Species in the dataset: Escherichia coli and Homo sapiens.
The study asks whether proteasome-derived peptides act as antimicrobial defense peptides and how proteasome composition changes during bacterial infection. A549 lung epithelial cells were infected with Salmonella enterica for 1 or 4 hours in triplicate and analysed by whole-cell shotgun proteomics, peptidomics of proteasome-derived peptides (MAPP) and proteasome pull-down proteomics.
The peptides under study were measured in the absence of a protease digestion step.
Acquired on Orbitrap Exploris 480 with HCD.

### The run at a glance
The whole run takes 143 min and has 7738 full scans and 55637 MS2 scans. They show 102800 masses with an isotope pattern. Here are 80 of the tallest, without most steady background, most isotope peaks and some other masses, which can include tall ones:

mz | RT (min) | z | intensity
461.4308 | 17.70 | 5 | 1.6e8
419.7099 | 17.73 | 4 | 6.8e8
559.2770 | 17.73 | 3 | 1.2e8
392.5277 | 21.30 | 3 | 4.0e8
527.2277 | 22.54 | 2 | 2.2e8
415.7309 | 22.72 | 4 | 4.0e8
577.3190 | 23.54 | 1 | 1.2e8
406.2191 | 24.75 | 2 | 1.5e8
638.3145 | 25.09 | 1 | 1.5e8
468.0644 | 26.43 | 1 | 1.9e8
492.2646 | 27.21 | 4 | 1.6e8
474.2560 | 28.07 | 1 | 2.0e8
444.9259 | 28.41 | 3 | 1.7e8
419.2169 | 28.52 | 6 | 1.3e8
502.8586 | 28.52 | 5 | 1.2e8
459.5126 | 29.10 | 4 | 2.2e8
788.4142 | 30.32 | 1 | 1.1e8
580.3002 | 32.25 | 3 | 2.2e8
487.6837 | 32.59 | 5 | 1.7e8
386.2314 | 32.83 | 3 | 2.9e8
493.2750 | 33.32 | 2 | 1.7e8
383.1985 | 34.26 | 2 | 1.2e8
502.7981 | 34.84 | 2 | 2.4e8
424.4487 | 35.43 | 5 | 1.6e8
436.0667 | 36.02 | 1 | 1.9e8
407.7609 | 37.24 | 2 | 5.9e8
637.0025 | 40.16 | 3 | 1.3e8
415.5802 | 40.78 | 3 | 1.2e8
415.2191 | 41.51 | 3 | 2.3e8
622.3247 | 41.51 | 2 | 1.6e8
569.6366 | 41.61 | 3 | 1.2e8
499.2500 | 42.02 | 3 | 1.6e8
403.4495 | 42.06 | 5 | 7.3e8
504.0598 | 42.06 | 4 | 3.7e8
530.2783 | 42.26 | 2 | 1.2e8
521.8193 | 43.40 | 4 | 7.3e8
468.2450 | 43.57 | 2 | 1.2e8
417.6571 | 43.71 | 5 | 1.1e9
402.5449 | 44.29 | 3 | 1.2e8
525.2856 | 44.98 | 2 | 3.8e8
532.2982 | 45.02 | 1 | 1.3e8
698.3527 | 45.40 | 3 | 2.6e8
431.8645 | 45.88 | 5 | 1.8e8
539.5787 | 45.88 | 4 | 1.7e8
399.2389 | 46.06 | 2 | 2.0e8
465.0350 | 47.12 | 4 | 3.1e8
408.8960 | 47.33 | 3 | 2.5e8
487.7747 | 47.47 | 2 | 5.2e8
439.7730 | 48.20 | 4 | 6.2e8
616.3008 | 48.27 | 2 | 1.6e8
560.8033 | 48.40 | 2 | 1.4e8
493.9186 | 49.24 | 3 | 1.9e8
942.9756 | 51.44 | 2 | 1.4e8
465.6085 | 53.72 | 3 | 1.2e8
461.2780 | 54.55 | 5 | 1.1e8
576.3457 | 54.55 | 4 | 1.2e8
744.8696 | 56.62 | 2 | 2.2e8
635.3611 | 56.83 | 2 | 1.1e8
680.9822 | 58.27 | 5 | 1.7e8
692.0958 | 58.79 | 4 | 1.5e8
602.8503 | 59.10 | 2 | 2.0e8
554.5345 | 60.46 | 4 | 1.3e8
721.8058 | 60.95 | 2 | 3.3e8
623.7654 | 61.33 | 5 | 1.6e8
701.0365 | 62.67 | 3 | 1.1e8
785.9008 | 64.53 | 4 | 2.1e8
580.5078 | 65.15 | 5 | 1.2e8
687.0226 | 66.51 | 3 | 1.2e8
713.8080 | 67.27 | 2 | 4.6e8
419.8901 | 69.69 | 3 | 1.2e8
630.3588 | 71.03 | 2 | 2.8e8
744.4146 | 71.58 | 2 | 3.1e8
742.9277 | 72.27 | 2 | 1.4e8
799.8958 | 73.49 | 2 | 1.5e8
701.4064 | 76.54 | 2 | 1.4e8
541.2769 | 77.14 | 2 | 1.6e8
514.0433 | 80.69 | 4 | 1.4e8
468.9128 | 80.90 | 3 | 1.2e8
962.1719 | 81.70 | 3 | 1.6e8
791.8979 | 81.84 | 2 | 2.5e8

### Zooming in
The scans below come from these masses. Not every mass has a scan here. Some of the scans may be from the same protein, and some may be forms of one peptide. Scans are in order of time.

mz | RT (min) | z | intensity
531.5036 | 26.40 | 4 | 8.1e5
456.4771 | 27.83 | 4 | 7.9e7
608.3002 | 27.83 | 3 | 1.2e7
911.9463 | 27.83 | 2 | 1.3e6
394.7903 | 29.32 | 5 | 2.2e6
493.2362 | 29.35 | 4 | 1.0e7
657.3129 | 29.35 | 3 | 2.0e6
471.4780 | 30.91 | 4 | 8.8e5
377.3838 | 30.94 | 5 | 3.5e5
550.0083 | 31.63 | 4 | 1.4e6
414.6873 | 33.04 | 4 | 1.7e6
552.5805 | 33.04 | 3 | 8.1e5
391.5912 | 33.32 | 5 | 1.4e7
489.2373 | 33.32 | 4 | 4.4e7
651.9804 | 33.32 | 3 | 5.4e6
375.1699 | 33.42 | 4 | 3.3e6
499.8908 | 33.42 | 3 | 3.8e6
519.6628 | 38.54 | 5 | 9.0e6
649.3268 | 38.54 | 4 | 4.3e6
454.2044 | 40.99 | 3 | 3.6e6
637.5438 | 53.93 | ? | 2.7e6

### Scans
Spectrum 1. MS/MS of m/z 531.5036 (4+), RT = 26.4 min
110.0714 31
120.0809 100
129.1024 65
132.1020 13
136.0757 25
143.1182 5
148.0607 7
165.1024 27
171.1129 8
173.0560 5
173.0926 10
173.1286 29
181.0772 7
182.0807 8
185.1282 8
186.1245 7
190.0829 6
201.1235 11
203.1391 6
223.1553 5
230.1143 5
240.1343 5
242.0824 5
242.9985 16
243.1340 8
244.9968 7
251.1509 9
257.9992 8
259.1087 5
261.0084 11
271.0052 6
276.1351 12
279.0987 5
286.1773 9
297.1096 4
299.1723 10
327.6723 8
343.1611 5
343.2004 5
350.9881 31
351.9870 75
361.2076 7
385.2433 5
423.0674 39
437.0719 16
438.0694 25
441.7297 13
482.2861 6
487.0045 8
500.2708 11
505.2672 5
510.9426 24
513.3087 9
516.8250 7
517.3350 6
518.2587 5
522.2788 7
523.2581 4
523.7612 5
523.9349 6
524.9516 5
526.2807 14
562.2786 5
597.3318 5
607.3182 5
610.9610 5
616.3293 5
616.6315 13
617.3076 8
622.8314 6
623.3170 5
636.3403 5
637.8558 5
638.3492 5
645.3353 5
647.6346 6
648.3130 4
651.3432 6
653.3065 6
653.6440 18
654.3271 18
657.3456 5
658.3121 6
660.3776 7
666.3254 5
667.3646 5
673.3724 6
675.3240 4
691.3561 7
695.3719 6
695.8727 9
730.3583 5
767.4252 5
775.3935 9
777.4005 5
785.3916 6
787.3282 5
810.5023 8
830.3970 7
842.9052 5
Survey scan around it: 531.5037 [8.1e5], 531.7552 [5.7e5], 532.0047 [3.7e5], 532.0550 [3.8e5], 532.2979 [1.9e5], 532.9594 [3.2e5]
Peak assignments:
120.08  Imm-F
110.07  Imm-H
136.08  Imm-Y
616.63  y17 3+
276.14  b2
775.39  y8
691.36  y13 2+
785.39  y15 2+
622.83  y12 2+
523.93  y15 3+
190.08  y2
842.91  y16 2+
562.28  y16 3+
173.06  y2-NH3
518.26  y5
259.11  b2-NH3
Possible peptides:
1. FQYDSTHGKFHGTVKAENG (0.90)
Protein: Glyceraldehyde-3-phosphate dehydrogenase (GAPDH, P04406)

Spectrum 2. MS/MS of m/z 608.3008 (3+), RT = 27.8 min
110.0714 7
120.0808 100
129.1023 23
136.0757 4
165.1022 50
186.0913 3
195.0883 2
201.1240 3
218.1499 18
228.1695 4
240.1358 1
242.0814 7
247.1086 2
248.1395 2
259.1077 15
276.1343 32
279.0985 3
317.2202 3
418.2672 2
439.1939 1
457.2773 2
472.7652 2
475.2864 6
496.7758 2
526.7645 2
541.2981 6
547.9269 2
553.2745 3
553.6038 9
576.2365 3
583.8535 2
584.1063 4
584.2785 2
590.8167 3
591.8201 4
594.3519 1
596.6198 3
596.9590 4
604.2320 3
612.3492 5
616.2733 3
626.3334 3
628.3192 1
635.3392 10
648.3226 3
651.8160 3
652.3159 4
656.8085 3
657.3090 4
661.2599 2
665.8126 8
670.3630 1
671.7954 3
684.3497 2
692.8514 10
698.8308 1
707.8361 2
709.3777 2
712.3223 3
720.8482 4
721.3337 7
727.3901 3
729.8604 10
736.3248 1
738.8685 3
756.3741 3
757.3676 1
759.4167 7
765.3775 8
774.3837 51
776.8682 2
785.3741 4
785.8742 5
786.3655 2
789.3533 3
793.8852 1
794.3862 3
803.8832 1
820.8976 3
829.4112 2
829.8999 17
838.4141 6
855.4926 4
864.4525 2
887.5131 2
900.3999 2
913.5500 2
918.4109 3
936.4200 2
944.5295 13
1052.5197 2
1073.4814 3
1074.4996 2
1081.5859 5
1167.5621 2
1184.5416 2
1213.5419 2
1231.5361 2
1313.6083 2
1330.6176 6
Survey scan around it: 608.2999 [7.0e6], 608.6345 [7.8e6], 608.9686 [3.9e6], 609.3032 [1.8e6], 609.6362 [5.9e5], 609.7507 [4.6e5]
Compared with scan 1, the neutral mass is about 300.10 Da lighter. Recurring here: scan 1's b2. Moved by the same mass, divided by the ion's charge: that scan's y5 to 218.15 (y2 here), y8 to 475.29 (y5 here), y13 2+ to 541.30 (y10 2+ here), y15 2+ to 635.34 (y12 2+ here), y16 2+ to 692.85 (y13 2+ here).
Peak assignments:
120.08  Imm-F
774.38  y14 2+
276.13  b2
218.15  y2
829.90  y15-NH3 2+
259.11  b2-NH3
944.53  y9
692.85  y13 2+
635.34  y12 2+
665.81  b11-H2O 2+
765.38  y14-H2O 2+
110.07  Imm-H
759.42  y7
475.29  y5
541.30  y10 2+
838.41  y15 2+
1081.59  y10
612.35  y6
228.17  internal VK
591.82  y11 2+
136.08  Imm-Y
201.12  y2-NH3
317.22  y3
279.10  internal YD
626.33  y12-H2O 2+
248.14  a2
829.41  y15-H2O 2+
684.35  y13-NH3 2+
457.28  y5-H2O
472.77  y9 2+
887.51  y8
418.27  y4
195.09  internal HG
439.19  b3
Possible peptides:
1. FQYDSTHGKFHGTVKA (0.99)
Protein: Glyceraldehyde-3-phosphate dehydrogenase (GAPDH, P04406)

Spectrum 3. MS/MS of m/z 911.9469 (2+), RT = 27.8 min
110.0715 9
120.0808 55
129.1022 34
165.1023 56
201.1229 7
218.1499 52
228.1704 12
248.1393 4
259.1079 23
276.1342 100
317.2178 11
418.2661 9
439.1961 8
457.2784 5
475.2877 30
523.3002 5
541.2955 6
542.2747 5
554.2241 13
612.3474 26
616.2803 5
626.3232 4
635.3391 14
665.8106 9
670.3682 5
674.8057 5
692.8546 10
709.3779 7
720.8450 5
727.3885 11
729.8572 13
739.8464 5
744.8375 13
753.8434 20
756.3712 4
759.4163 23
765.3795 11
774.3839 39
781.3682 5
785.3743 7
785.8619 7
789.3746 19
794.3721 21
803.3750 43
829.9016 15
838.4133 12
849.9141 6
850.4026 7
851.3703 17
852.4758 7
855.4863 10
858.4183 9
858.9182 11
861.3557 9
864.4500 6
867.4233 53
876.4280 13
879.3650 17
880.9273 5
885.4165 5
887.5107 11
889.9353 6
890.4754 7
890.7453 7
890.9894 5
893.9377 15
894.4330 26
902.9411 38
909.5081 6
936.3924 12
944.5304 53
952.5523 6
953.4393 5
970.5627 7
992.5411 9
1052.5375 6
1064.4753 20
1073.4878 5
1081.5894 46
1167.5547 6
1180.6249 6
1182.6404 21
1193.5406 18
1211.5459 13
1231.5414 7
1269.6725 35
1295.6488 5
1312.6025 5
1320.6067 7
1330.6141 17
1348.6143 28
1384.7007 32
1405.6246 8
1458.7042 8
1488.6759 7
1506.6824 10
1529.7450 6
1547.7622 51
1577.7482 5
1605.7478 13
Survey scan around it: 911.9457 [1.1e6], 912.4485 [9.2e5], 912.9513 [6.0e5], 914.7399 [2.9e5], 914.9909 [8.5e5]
The same neutral mass as scan 2, at another charge and at about the same time. Recurring here: that scan's y8, y9, y10, y10 2+, y12 2+, y13 2+, y14 2+ and y15 2+.
Peak assignments:
276.13  b2
120.08  Imm-F
944.53  y9
867.42  b15 2+
218.15  y2
1547.76  y14
1081.59  y10
803.38  b14 2+
774.38  y14 2+
902.94  parent-H2O 2+
1269.67  y12
1384.70  y13
475.29  y5
1348.61  b11
612.35  y6
259.11  b2-NH3
759.42  y7
794.37  b14-H2O 2+
1182.64  y11
753.84  b13 2+
1064.48  b9
1193.54  b10-H2O
879.37  b7
851.37  a7
829.90  y15-NH3 2+
635.34  y12 2+
1211.55  b10
554.22  b4
1605.75  b14
744.84  b13-H2O 2+
838.41  y15 2+
228.17  internal VK
936.39  b8
858.92  b15-NH3 2+
317.22  y3
765.38  y14-H2O 2+
887.51  y8
692.85  y13 2+
1506.68  b13
110.07  Imm-H
858.42  b15-H2O 2+
861.36  b7-H2O
418.27  y4
439.20  b3
1405.62  b12
201.12  y2-NH3
1320.61  a11
1488.68  b13-H2O
1529.75  y14-H2O
541.30  y10 2+
674.81  b11 2+
1577.75  a14
457.28  y5-H2O
248.14  a2
Possible peptides:
1. FQYDSTHGKFHGTVKA (0.99)
Protein: Glyceraldehyde-3-phosphate dehydrogenase (GAPDH, P04406)

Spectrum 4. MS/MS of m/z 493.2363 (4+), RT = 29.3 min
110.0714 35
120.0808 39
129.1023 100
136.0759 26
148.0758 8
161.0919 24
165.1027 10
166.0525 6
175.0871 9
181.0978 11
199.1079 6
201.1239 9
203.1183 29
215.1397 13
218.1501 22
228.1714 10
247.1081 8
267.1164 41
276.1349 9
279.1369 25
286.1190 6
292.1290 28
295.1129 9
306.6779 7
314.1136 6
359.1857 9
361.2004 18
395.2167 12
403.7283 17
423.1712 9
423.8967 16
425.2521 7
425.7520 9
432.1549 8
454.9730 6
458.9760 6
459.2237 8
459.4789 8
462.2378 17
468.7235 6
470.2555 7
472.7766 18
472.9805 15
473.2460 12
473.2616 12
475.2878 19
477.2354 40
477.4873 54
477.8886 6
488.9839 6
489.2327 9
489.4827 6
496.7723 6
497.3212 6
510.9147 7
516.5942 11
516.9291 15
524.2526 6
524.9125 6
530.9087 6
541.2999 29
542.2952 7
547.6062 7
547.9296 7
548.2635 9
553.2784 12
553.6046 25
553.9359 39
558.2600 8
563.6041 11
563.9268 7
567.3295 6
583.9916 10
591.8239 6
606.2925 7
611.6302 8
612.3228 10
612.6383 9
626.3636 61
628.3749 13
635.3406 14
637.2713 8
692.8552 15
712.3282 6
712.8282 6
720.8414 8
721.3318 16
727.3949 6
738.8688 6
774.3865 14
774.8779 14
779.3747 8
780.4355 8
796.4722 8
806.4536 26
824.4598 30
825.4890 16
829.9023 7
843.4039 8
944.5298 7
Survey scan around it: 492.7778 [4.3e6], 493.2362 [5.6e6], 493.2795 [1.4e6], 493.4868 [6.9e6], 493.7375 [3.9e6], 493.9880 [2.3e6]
Relative to scan 2, the neutral mass is about 147.04 Da heavier. Shared peaks include that scan's y2, y5, y9, y10 2+, y11 2+, y12 2+, y13 2+ and y14 2+. Moved by the same mass: scan 2's b2 to 423.17 (b3 here).
Peak assignments:
477.49  parent-CH4SO 4+ M+1
267.12  a2
477.24  parent-CH4SO 4+
120.08  Imm-F
110.07  Imm-H
541.30  y10 2+
136.08  Imm-Y
218.15  y2
475.29  y5
361.20  y10 3+
462.24  y13 3+
423.90  y12 3+
692.86  y13 2+
516.93  y14 3+ M+1
635.34  y12 2+
774.39  y14 2+
516.59  y14 3+
295.11  b2
489.23  parent-NH3 4+ M+1
201.12  y2-NH3
423.17  b3
470.26  internal HGKF
944.53  y9
829.90  y15-NH3 2+
306.68  y6 2+
591.82  y11 2+
489.48  parent-NH3 4+ M+2
488.98  parent-NH3 4+
Possible peptides:
1. M[+15.9949]FQYDSTHGKFHGTVKA (0.99)
Protein: Glyceraldehyde-3-phosphate dehydrogenase (GAPDH, P04406)

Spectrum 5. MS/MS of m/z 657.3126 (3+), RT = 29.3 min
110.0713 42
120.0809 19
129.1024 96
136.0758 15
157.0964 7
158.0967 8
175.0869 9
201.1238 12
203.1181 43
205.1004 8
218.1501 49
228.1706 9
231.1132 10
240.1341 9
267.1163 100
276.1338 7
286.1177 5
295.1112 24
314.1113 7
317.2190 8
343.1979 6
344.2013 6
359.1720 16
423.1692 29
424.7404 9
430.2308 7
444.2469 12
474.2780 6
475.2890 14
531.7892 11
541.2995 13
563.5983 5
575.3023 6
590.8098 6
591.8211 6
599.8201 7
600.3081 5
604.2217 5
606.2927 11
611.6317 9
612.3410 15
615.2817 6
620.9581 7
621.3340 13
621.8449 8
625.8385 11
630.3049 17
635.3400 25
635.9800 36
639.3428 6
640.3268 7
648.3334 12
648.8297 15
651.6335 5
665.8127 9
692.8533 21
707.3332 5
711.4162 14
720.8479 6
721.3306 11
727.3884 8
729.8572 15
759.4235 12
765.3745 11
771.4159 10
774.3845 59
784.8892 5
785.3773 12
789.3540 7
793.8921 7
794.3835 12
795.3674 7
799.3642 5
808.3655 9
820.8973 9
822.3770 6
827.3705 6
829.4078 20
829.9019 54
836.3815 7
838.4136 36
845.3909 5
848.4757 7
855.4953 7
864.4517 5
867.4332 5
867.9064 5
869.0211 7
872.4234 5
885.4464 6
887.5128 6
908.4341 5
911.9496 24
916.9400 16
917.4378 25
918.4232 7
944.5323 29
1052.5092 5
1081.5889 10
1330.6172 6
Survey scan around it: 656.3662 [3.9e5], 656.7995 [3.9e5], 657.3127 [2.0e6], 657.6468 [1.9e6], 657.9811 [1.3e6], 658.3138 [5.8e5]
Same neutral mass as scan 4, at another charge and at about the same time. The peaks in common include scan 4's y2, y5, y9, y10 2+, y11 2+, y12 2+, y13 2+ and y14 2+.
Peak assignments:
267.12  a2
774.38  y14 2+
829.90  y15-NH3 2+
218.15  y2
110.07  Imm-H
838.41  y15 2+
635.98  parent-CH4SO 3+
944.53  y9
423.17  b3
635.34  y12 2+
911.95  y16 2+
295.11  b2
692.85  y13 2+
829.41  y15-H2O 2+
120.08  Imm-F
359.17  b3-CH4SO
612.34  y6
136.08  Imm-Y
475.29  y5
541.30  y10 2+
201.12  y2-NH3
765.37  y14-H2O 2+
1081.59  y10
231.11  b2-CH4SO
228.17  internal VK
317.22  y3
276.13  internal FQ
887.51  y8
591.82  y11 2+
651.63  parent-NH3 3+
Possible peptides:
1. M[+15.9949]FQYDSTHGKFHGTVKA (0.99)
Protein: Glyceraldehyde-3-phosphate dehydrogenase (GAPDH, P04406)

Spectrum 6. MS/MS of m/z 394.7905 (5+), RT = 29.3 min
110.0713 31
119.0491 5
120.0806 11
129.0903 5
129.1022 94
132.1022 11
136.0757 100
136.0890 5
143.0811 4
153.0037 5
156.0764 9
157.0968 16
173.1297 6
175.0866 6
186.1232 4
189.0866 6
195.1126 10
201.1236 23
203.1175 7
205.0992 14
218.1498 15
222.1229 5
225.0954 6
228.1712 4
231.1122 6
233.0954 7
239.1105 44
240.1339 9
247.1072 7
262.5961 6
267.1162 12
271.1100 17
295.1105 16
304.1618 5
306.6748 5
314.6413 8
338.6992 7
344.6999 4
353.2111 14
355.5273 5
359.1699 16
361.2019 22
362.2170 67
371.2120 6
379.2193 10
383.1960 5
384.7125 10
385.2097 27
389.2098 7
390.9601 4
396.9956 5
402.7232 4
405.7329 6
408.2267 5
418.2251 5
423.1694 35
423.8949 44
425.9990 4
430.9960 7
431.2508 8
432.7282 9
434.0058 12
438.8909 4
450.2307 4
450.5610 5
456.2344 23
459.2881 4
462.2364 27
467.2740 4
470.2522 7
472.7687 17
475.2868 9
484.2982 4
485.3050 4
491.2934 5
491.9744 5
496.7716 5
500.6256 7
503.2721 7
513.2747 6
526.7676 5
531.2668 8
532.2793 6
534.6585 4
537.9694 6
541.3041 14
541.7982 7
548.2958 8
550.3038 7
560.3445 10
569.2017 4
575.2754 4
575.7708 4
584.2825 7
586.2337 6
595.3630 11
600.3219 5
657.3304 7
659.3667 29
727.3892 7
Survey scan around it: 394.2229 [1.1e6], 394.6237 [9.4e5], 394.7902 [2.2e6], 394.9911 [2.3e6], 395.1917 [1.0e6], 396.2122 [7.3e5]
The same neutral mass as scan 4, in a different charge state and at about the same time. The peaks in common include that scan's b3, y2, y5, y6 2+, y10 2+, y10 3+, y12 3+ and y13 3+.
Peak assignments:
136.08  Imm-Y
423.89  y12 3+
423.17  b3
110.07  Imm-H
462.24  y13 3+
201.12  y2-NH3
361.20  y10 3+
472.77  y9 2+
359.17  b3-CH4SO
295.11  b2
218.15  y2
541.30  y10 2+
267.12  a2
120.08  Imm-F
475.29  y5
470.25  internal HGKF
231.11  b2-CH4SO
586.23  b4
306.67  y6 2+
569.20  b4-NH3
Possible peptides:
1. M[+15.9949]FQYDSTHGKFHGTVKA (0.99)
Protein: Glyceraldehyde-3-phosphate dehydrogenase (GAPDH, P04406)

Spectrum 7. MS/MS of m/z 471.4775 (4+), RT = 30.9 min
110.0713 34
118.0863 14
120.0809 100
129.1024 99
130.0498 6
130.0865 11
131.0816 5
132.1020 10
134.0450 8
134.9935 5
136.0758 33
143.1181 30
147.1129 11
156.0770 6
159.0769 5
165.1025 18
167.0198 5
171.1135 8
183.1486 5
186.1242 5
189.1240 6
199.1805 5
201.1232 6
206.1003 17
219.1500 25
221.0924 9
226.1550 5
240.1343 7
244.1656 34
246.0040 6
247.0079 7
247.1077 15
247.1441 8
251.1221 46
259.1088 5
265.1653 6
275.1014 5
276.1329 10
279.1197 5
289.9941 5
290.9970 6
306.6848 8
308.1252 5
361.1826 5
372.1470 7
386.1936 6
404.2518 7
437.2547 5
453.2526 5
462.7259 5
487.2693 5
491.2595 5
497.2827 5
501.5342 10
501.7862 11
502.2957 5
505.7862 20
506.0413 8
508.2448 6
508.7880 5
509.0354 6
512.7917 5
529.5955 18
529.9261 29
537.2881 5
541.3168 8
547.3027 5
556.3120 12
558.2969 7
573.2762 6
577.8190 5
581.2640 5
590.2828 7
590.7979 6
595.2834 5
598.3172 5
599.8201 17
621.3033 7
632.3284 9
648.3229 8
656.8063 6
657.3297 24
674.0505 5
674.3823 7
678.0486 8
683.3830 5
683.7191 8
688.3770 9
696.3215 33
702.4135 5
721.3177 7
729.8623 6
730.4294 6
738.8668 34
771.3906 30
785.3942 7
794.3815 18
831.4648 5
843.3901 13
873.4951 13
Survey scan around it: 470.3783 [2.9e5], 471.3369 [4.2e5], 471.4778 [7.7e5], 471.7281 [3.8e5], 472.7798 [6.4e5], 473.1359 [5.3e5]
Peak assignments:
120.08  Imm-F
129.10  y1-H2O
251.12  a2
110.07  Imm-H
738.87  y13 2+
136.08  Imm-Y
657.33  y12 2+
505.79  y9 2+
794.38  y14-NH3 2+
599.82  y11 2+
873.50  y8
556.31  y10 2+
147.11  y1
130.09  y1-NH3
688.38  y6
541.32  y5
648.32  y12-H2O 2+
404.25  y4
729.86  y13-H2O 2+
547.30  y10-H2O 2+
437.25  y8 2+
279.12  b2
Possible peptides:
1. MFQYDSTHGKFHGTVK (0.99)
Protein: Glyceraldehyde-3-phosphate dehydrogenase (GAPDH, P04406)

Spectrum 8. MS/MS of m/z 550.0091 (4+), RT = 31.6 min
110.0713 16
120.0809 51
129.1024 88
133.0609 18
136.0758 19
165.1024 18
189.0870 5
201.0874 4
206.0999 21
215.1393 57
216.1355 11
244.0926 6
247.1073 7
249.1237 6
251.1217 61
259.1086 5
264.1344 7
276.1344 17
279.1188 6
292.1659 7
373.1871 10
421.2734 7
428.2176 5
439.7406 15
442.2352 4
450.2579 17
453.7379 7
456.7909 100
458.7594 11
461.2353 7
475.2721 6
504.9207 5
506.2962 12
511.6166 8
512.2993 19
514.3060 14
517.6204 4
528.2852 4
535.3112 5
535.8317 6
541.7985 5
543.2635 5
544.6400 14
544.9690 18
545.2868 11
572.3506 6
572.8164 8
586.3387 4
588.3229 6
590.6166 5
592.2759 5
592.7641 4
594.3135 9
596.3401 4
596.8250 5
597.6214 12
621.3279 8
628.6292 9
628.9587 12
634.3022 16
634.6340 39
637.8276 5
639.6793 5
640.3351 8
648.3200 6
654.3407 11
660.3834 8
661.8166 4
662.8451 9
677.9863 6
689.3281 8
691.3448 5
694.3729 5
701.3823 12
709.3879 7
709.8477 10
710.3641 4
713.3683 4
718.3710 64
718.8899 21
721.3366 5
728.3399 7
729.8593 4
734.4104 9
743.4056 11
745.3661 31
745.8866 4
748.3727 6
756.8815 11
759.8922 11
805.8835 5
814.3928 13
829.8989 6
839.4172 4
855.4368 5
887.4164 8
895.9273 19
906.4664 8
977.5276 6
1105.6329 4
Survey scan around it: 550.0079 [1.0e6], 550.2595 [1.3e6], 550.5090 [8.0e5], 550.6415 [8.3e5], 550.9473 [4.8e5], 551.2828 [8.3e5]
Relative to scan 7, this peptide measures about 314.13 Da heavier. Shared peaks include that scan's b2. Shifted by that mass, divided by the ion's charge: scan 7's y1 to 461.24 (y4 here), y4 to 718.37 (y7 here), y5 to 855.44 (y8 here), y8 2+ to 594.31 (y11 2+ here), y9 2+ to 662.85 (y12 2+ here).
Peak assignments:
718.37  y7
251.12  a2
120.08  Imm-F
895.93  y16 2+
136.08  Imm-Y
133.06  y1
110.07  Imm-H
814.39  y15 2+
597.62  y16 3+
654.34  y12-NH3 2+
756.88  y14 2+
662.85  y12 2+
594.31  y11 2+
689.33  y18 3+
887.42  y16-NH3 2+
461.24  y4
279.12  b2
244.09  y2-H2O
748.37  y14-NH3 2+
855.44  y8
805.88  y15-NH3 2+
428.22  y8 2+
504.92  y14 3+
543.26  y15 3+
713.37  y13 2+
442.24  y12 3+
Possible peptides:
1. MFQYDSTHGKFHGTVKAEN (0.99)
Protein: Glyceraldehyde-3-phosphate dehydrogenase (GAPDH, P04406)

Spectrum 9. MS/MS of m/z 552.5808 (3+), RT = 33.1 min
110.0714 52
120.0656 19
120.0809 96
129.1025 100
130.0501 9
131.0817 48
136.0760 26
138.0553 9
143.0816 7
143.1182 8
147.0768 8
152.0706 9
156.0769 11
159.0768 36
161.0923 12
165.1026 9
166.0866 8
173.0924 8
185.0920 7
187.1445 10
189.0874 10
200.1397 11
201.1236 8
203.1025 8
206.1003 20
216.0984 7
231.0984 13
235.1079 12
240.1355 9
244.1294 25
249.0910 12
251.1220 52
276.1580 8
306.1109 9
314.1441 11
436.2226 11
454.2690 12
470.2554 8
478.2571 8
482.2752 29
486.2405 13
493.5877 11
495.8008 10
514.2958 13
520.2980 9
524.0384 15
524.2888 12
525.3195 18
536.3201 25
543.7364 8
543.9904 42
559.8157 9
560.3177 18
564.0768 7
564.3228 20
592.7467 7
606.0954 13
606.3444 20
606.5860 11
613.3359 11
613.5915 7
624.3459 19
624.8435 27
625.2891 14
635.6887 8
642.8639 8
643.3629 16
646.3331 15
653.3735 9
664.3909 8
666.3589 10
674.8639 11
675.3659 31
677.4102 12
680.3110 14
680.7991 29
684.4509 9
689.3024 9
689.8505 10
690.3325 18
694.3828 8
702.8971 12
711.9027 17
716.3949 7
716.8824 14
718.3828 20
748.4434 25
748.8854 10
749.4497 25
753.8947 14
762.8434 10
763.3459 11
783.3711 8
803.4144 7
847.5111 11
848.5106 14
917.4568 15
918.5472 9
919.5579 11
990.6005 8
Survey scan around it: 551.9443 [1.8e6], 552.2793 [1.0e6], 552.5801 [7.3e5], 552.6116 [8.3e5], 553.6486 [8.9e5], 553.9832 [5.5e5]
Relative to scan 7, this peptide measures about 227.16 Da lighter. Moved by the same mass, divided by the ion's charge: that scan's y8 to 646.33 (y6 here), y11 2+ to 486.24 (y9 2+ here), y13 2+ to 625.29 (y11 2+ here).
Peak assignments:
120.08  Imm-F
251.12  a2
110.07  Imm-H
159.08  y2-H2O
680.80  y12-NH3 2+
136.08  Imm-Y
120.07  y1
646.33  y6
625.29  y11 2+
680.31  y12-H2O 2+
486.24  y9 2+
763.35  y13 2+ M+1
314.14  y3
762.84  y13 2+
689.30  y12 2+
Possible peptides:
1. MFQYDSTHGKFHGT (0.99)
Protein: Glyceraldehyde-3-phosphate dehydrogenase (GAPDH, P04406)

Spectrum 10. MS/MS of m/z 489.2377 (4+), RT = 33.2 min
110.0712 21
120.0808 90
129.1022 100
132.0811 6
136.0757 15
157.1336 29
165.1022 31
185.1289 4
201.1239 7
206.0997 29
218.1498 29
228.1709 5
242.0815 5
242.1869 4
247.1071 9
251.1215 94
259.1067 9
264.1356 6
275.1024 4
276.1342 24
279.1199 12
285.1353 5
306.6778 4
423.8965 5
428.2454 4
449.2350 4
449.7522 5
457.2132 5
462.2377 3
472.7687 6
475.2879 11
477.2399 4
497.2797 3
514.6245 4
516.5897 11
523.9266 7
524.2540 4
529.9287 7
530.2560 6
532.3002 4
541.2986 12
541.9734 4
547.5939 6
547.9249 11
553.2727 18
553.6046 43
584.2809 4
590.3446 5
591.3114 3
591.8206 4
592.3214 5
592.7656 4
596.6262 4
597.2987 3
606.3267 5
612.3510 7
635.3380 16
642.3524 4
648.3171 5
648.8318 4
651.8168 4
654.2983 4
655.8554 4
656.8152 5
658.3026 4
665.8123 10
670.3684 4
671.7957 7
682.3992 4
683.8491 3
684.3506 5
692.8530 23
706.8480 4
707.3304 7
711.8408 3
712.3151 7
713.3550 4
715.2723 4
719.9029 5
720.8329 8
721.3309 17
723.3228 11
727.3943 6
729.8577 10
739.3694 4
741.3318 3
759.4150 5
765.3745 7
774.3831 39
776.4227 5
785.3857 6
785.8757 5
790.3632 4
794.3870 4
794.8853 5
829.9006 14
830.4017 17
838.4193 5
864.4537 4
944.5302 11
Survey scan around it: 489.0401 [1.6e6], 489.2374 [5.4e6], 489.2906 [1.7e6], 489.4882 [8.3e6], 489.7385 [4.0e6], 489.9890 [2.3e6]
Relative to scan 5, the neutral mass is about 15.99 Da lighter. Shared peaks include scan 5's y6, y9, y10 2+, y11 2+, y12 2+, y13 2+, y14 2+ and y15 2+. Shifted by that mass: that scan's b2 to 279.12.
Peak assignments:
251.12  a2
120.08  Imm-F
774.38  y14 2+
218.15  y2
276.13  internal FQ
692.85  y13 2+
110.07  Imm-H
830.40  y15-NH3 2+ M+1
635.34  y12 2+
136.08  Imm-Y
829.90  y15-NH3 2+
279.12  b2
541.30  y10 2+
475.29  y5
944.53  y9
516.59  y14 3+
612.35  y6
765.37  y14-H2O 2+
201.12  y2-NH3
671.80  b11 2+
472.77  y9 2+
838.42  y15 2+
423.90  y12 3+
285.14  internal FH
759.42  y7
684.35  y13-H2O 2+ M+1
592.32  y11 2+ M+1
228.17  internal VK
306.68  y6 2+
591.82  y11 2+
462.24  y13 3+
683.85  y13-H2O 2+
Possible peptides:
1. MFQYDSTHGKFHGTVKA (0.99)
Protein: Glyceraldehyde-3-phosphate dehydrogenase (GAPDH, P04406)

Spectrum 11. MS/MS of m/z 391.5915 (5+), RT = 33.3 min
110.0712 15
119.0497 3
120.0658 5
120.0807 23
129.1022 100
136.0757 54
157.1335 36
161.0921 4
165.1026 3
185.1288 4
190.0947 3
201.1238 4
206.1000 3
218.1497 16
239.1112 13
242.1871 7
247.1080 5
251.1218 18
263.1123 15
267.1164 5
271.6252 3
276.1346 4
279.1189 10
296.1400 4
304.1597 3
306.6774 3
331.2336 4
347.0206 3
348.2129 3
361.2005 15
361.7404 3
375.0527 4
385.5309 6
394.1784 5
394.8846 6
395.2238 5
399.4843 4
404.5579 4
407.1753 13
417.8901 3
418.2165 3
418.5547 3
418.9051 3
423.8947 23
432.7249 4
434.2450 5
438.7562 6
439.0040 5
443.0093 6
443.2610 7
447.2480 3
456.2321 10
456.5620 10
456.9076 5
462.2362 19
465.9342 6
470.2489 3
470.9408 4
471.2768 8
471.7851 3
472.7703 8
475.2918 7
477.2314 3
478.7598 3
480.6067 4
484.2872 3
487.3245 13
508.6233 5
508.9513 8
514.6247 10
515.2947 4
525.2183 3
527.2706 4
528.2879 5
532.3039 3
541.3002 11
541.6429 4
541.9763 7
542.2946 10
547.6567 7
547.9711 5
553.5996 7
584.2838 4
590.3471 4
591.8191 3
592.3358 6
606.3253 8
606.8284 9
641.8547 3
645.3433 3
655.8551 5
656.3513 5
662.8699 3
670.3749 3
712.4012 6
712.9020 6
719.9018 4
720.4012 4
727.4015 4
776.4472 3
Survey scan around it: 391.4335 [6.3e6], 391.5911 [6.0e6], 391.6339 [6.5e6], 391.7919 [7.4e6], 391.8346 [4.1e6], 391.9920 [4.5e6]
The same neutral mass as scan 10, in a different charge state and at about the same time. The peaks in common include that scan's y2, y5, y6 2+, y9 2+, y10 2+, y11 2+, y12 3+ and y13 3+.
Peak assignments:
136.08  Imm-Y
120.08  Imm-F
423.89  y12 3+
462.24  y13 3+
251.12  a2
218.15  y2
110.07  Imm-H
361.20  y10 3+
407.18  b3
541.30  y10 2+
279.12  b2
472.77  y9 2+
475.29  y5
394.88  y11 3+
201.12  y2-NH3
470.25  internal HGKF
306.68  y6 2+
591.82  y11 2+
525.22  b9-H2O 2+
Possible peptides:
1. MFQYDSTHGKFHGTVKA (0.99)
Protein: Glyceraldehyde-3-phosphate dehydrogenase (GAPDH, P04406)

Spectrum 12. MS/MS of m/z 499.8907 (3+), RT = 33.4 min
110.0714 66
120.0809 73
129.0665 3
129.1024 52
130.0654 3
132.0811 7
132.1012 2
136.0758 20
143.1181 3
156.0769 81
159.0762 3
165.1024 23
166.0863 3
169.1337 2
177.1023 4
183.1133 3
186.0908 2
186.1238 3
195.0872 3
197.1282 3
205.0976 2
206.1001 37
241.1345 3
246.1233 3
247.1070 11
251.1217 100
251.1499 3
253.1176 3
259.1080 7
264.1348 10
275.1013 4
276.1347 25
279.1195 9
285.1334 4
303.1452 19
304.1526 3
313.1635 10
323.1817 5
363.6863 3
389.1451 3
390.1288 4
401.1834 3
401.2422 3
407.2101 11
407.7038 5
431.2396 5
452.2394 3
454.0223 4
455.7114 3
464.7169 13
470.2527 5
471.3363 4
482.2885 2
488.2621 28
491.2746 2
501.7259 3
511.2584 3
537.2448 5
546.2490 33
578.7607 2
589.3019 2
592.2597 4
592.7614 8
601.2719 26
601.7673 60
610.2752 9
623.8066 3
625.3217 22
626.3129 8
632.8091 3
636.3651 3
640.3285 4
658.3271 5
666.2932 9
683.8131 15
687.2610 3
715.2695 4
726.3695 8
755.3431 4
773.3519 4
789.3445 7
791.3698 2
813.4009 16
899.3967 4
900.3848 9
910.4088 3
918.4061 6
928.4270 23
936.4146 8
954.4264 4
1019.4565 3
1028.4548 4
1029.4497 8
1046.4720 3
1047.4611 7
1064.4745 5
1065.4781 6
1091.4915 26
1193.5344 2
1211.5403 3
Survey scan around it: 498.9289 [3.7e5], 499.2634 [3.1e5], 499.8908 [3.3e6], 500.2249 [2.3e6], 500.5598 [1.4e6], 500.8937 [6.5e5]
Against scan 9, the neutral mass is about 158.07 Da lighter. Shifted by that mass, divided by the ion's charge: that scan's y3 to 156.08 (y1 here), y6 to 488.26 (y4 here), y11 2+ to 546.25 (y9 2+ here), y12 2+ to 610.28 (y10 2+ here), y13 2+ to 683.81 (y11 2+ here).
Peak assignments:
251.12  a2
156.08  y1
120.08  Imm-F
110.07  Imm-H
601.77  y10-NH3 2+
546.25  y9 2+
488.26  y4
1091.49  y9
601.27  y10-H2O 2+
276.13  internal FQ
928.43  y8
625.32  y5
136.08  Imm-Y
303.15  y2
813.40  y7
683.81  y11 2+
464.72  y8 2+
313.16  y5 2+
279.12  b2
610.28  y10 2+
726.37  y6
323.18  internal HGK
431.24  y3
537.24  y9-H2O 2+
470.25  y4-H2O
285.13  y2-H2O
186.12  internal GK
363.69  y6 2+
910.41  y8-H2O
455.71  y8-H2O 2+
195.09  internal HG
Possible peptides:
1. MFQYDSTHGKFH (0.99)
Protein: Glyceraldehyde-3-phosphate dehydrogenase (GAPDH, P04406)

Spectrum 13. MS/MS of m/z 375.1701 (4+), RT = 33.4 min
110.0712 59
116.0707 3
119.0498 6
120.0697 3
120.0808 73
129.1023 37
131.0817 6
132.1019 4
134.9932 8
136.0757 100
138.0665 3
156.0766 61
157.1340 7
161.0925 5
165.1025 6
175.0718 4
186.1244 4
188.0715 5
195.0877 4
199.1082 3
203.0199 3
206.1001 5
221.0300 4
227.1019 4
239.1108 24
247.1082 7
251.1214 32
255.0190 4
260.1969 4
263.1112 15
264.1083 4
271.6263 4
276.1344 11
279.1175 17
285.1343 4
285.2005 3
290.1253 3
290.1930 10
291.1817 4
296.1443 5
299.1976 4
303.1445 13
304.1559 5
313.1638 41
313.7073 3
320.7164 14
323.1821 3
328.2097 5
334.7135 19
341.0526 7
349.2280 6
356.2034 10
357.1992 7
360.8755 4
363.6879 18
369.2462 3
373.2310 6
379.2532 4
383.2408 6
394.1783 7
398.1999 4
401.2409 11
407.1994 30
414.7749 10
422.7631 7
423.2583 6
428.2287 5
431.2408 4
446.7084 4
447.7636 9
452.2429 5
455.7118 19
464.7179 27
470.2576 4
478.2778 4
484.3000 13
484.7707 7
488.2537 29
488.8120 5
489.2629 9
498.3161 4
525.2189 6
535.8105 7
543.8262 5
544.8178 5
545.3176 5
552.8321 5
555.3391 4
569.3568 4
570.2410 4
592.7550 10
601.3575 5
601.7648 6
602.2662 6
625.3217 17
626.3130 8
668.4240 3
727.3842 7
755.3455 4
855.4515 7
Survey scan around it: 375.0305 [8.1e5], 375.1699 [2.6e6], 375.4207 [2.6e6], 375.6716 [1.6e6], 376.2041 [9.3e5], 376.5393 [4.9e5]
Same neutral mass as scan 12, in a different charge state and at about the same time. Shared peaks include scan 12's b2, y1, y2, y3, y5, y5 2+, y6 2+ and y8 2+.
Peak assignments:
136.08  Imm-Y
120.08  Imm-F
156.08  y1
110.07  Imm-H
313.16  y5 2+
251.12  a2
407.20  y7 2+
464.72  y8 2+
455.71  y8-H2O 2+
363.69  y6 2+
279.12  b2
625.32  y5
303.14  y2
276.13  internal FQ
602.27  y10-NH3 2+ M+1
601.76  y10-NH3 2+
195.09  internal HG
398.20  y7-H2O 2+
570.24  b4
431.24  y3
186.12  internal GK
285.13  y2-H2O
138.07  y1-H2O
323.18  internal HGK
Possible peptides:
1. MFQYDSTHGKFH (0.99)
Protein: Glyceraldehyde-3-phosphate dehydrogenase (GAPDH, P04406)

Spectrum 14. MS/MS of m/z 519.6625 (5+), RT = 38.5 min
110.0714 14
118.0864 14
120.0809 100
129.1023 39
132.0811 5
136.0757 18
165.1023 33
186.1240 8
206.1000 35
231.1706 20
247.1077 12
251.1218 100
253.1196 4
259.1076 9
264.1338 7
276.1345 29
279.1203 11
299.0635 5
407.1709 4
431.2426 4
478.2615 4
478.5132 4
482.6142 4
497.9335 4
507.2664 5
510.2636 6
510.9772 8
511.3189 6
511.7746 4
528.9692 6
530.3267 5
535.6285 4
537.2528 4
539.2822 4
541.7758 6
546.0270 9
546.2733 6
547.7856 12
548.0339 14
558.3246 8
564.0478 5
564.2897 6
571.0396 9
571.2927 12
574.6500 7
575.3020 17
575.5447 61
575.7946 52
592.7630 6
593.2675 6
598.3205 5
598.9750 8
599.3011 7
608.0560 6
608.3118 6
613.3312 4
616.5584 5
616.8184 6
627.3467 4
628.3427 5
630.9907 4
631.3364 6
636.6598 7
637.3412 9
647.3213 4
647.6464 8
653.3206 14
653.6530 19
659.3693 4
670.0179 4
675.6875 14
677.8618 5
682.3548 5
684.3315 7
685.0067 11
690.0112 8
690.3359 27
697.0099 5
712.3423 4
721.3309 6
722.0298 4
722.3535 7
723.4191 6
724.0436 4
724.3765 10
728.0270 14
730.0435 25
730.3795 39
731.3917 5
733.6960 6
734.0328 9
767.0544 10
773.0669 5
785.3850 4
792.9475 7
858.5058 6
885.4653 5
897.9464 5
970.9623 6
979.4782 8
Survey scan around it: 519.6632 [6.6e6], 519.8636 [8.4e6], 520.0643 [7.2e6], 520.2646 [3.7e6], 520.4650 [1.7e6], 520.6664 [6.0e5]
Against scan 8, the neutral mass is about 397.27 Da heavier. Recurring here: scan 8's b2. Moved by the same mass, divided by the ion's charge: scan 8's y1 to 530.33 (y5 here), y4 to 858.51 (y8 here), y11 2+ to 792.95 (y15 2+ here), y12 3+ to 574.65 (y16 3+ here), y14 3+ to 637.34 (y18 3+ here).
Peak assignments:
251.12  a2
120.08  Imm-F
730.38  y20 3+ M+1
730.04  y20 3+
231.17  y2
136.08  Imm-Y
110.07  Imm-H
675.69  y19 3+
118.09  y1
279.12  b2
637.34  y18 3+
558.32  y11 2+
792.95  y15 2+
574.65  y16 3+
858.51  y8
528.97  y15 3+
530.33  y5
659.37  y6
407.17  b3
Possible peptides:
1. MFQYDSTHGKFHGTVKAENGKLV (0.99)
Protein: Glyceraldehyde-3-phosphate dehydrogenase (GAPDH, P04406)

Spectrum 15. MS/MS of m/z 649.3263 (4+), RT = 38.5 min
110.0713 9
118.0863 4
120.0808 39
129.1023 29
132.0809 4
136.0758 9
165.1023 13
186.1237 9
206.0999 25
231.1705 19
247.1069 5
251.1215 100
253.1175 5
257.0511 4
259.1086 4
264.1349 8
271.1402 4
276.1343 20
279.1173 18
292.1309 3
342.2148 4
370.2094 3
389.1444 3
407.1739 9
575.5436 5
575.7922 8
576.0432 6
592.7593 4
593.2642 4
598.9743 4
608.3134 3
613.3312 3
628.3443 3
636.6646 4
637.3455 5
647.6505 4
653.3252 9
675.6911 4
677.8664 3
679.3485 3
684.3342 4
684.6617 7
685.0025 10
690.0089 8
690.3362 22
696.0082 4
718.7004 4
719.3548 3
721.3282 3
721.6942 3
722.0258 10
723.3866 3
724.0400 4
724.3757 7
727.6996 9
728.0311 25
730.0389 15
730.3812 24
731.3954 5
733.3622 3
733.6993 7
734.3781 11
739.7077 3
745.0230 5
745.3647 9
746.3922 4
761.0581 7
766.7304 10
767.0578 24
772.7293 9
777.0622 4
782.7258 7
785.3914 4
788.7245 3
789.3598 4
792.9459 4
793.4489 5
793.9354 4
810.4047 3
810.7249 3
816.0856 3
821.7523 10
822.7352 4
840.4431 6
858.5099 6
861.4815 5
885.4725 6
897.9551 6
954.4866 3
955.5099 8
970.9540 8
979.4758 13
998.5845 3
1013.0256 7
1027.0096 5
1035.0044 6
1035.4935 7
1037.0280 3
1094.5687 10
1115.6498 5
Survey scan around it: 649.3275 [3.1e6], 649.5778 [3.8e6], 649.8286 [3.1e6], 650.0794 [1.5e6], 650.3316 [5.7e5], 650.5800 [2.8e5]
Same neutral mass as scan 14, in a different charge state and at about the same time. Shared peaks include scan 14's b3, y1, y2, y8, y15 2+, y18 3+, y19 3+ and y20 3+.
Peak assignments:
251.12  a2
120.08  Imm-F
231.17  y2
279.12  b2
730.04  y20 3+
821.75  y22 3+
1094.57  y20 2+
407.17  b3
110.07  Imm-H
772.73  y21 3+
136.08  Imm-Y
955.51  y18 2+
1013.03  y19 2+
858.51  y8
1115.65  y11
793.45  y15 2+ M+1
861.48  y16 2+
637.35  y18 3+
118.09  y1
792.95  y15 2+
675.69  y19 3+
788.72  b21 3+
Possible peptides:
1. MFQYDSTHGKFHGTVKAENGKLV (0.99)
Protein: Glyceraldehyde-3-phosphate dehydrogenase (GAPDH, P04406)

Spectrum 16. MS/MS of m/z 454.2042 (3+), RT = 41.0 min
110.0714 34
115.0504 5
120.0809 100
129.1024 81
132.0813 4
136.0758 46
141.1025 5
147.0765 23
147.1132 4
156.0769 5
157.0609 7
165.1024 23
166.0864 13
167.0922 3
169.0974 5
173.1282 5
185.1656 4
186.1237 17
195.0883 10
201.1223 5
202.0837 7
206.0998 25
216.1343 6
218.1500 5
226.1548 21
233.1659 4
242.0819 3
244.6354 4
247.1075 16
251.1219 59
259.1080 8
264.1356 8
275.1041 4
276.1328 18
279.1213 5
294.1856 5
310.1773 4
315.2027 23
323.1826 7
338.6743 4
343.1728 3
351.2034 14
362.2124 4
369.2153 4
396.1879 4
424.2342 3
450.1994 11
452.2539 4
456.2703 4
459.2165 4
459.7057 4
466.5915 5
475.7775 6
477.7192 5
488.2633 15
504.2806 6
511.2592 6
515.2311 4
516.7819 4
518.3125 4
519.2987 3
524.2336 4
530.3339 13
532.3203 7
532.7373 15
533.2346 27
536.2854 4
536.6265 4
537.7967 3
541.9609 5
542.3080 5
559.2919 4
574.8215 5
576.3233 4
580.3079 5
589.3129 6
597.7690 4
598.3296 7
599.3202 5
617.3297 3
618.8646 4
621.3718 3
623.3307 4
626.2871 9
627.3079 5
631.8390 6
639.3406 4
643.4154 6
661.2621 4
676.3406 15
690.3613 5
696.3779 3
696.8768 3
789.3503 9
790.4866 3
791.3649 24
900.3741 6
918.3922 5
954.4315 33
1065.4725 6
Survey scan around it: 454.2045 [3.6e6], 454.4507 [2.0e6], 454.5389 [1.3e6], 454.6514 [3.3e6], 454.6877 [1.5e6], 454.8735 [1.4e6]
Compared with scan 12, the neutral mass is about 137.06 Da lighter. Recurring here: scan 12's b2. Moved by the same mass, divided by the ion's charge: scan 12's y2 to 166.09 (y1 here), y3 to 294.19 (y2 here), y4 to 351.20 (y3 here), y5 to 488.26 (y4 here), y5 2+ to 244.64 (y4 2+ here).
Peak assignments:
120.08  Imm-F
251.12  a2
136.08  Imm-Y
110.07  Imm-H
954.43  y8
533.23  y9-NH3 2+
791.36  y7
276.13  internal FQ
186.12  internal GK
488.26  y4
676.34  y6
532.74  y9-H2O 2+
351.20  y3
166.09  y1
195.09  internal HG
323.18  internal HGK
589.31  y5
1065.47  y9-NH3
279.12  b2
477.72  y8 2+
294.19  y2
338.67  y6 2+
244.64  y4 2+
396.19  y7 2+
167.09  internal HG-CO
424.23  internal THGK
Possible peptides:
1. MFQYDSTHGKF (0.99)
Protein: Glyceraldehyde-3-phosphate dehydrogenase (GAPDH, P04406)

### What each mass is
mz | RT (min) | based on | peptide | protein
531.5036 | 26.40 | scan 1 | FQYDSTHGKFHGTVKAENG | GAPDH
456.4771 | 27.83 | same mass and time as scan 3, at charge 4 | FQYDSTHGKFHGTVKA | GAPDH
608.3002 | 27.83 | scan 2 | FQYDSTHGKFHGTVKA | GAPDH
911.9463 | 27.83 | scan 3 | FQYDSTHGKFHGTVKA | GAPDH
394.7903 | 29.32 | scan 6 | M[+15.9949]FQYDSTHGKFHGTVKA | GAPDH
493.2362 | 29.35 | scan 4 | M[+15.9949]FQYDSTHGKFHGTVKA | GAPDH
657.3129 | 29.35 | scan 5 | M[+15.9949]FQYDSTHGKFHGTVKA | GAPDH
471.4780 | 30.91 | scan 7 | MFQYDSTHGKFHGTVK | GAPDH
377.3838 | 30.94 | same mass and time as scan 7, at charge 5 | MFQYDSTHGKFHGTVK | GAPDH
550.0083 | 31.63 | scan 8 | MFQYDSTHGKFHGTVKAEN | GAPDH
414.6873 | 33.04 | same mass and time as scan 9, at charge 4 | MFQYDSTHGKFHGT | GAPDH
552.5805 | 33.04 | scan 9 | MFQYDSTHGKFHGT | GAPDH
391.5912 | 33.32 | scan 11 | MFQYDSTHGKFHGTVKA | GAPDH
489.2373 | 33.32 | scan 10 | MFQYDSTHGKFHGTVKA | GAPDH
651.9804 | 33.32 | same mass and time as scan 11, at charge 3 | MFQYDSTHGKFHGTVKA | GAPDH
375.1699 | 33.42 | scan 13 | MFQYDSTHGKFH | GAPDH
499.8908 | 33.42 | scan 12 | MFQYDSTHGKFH | GAPDH
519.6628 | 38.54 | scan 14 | MFQYDSTHGKFHGTVKAENGKLV | GAPDH
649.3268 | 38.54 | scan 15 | MFQYDSTHGKFHGTVKAENGKLV | GAPDH
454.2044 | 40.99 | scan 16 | MFQYDSTHGKF | GAPDH
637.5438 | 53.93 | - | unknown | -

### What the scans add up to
- Scans 1, 2, 3, 4, 5, 6, 7, 8, 9, 10, 11, 12, 13, 14, 15 and 16: 9 peptides of Glyceraldehyde-3-phosphate dehydrogenase (GAPDH, P04406). These scans cover residues 46-68 of its 335 residues.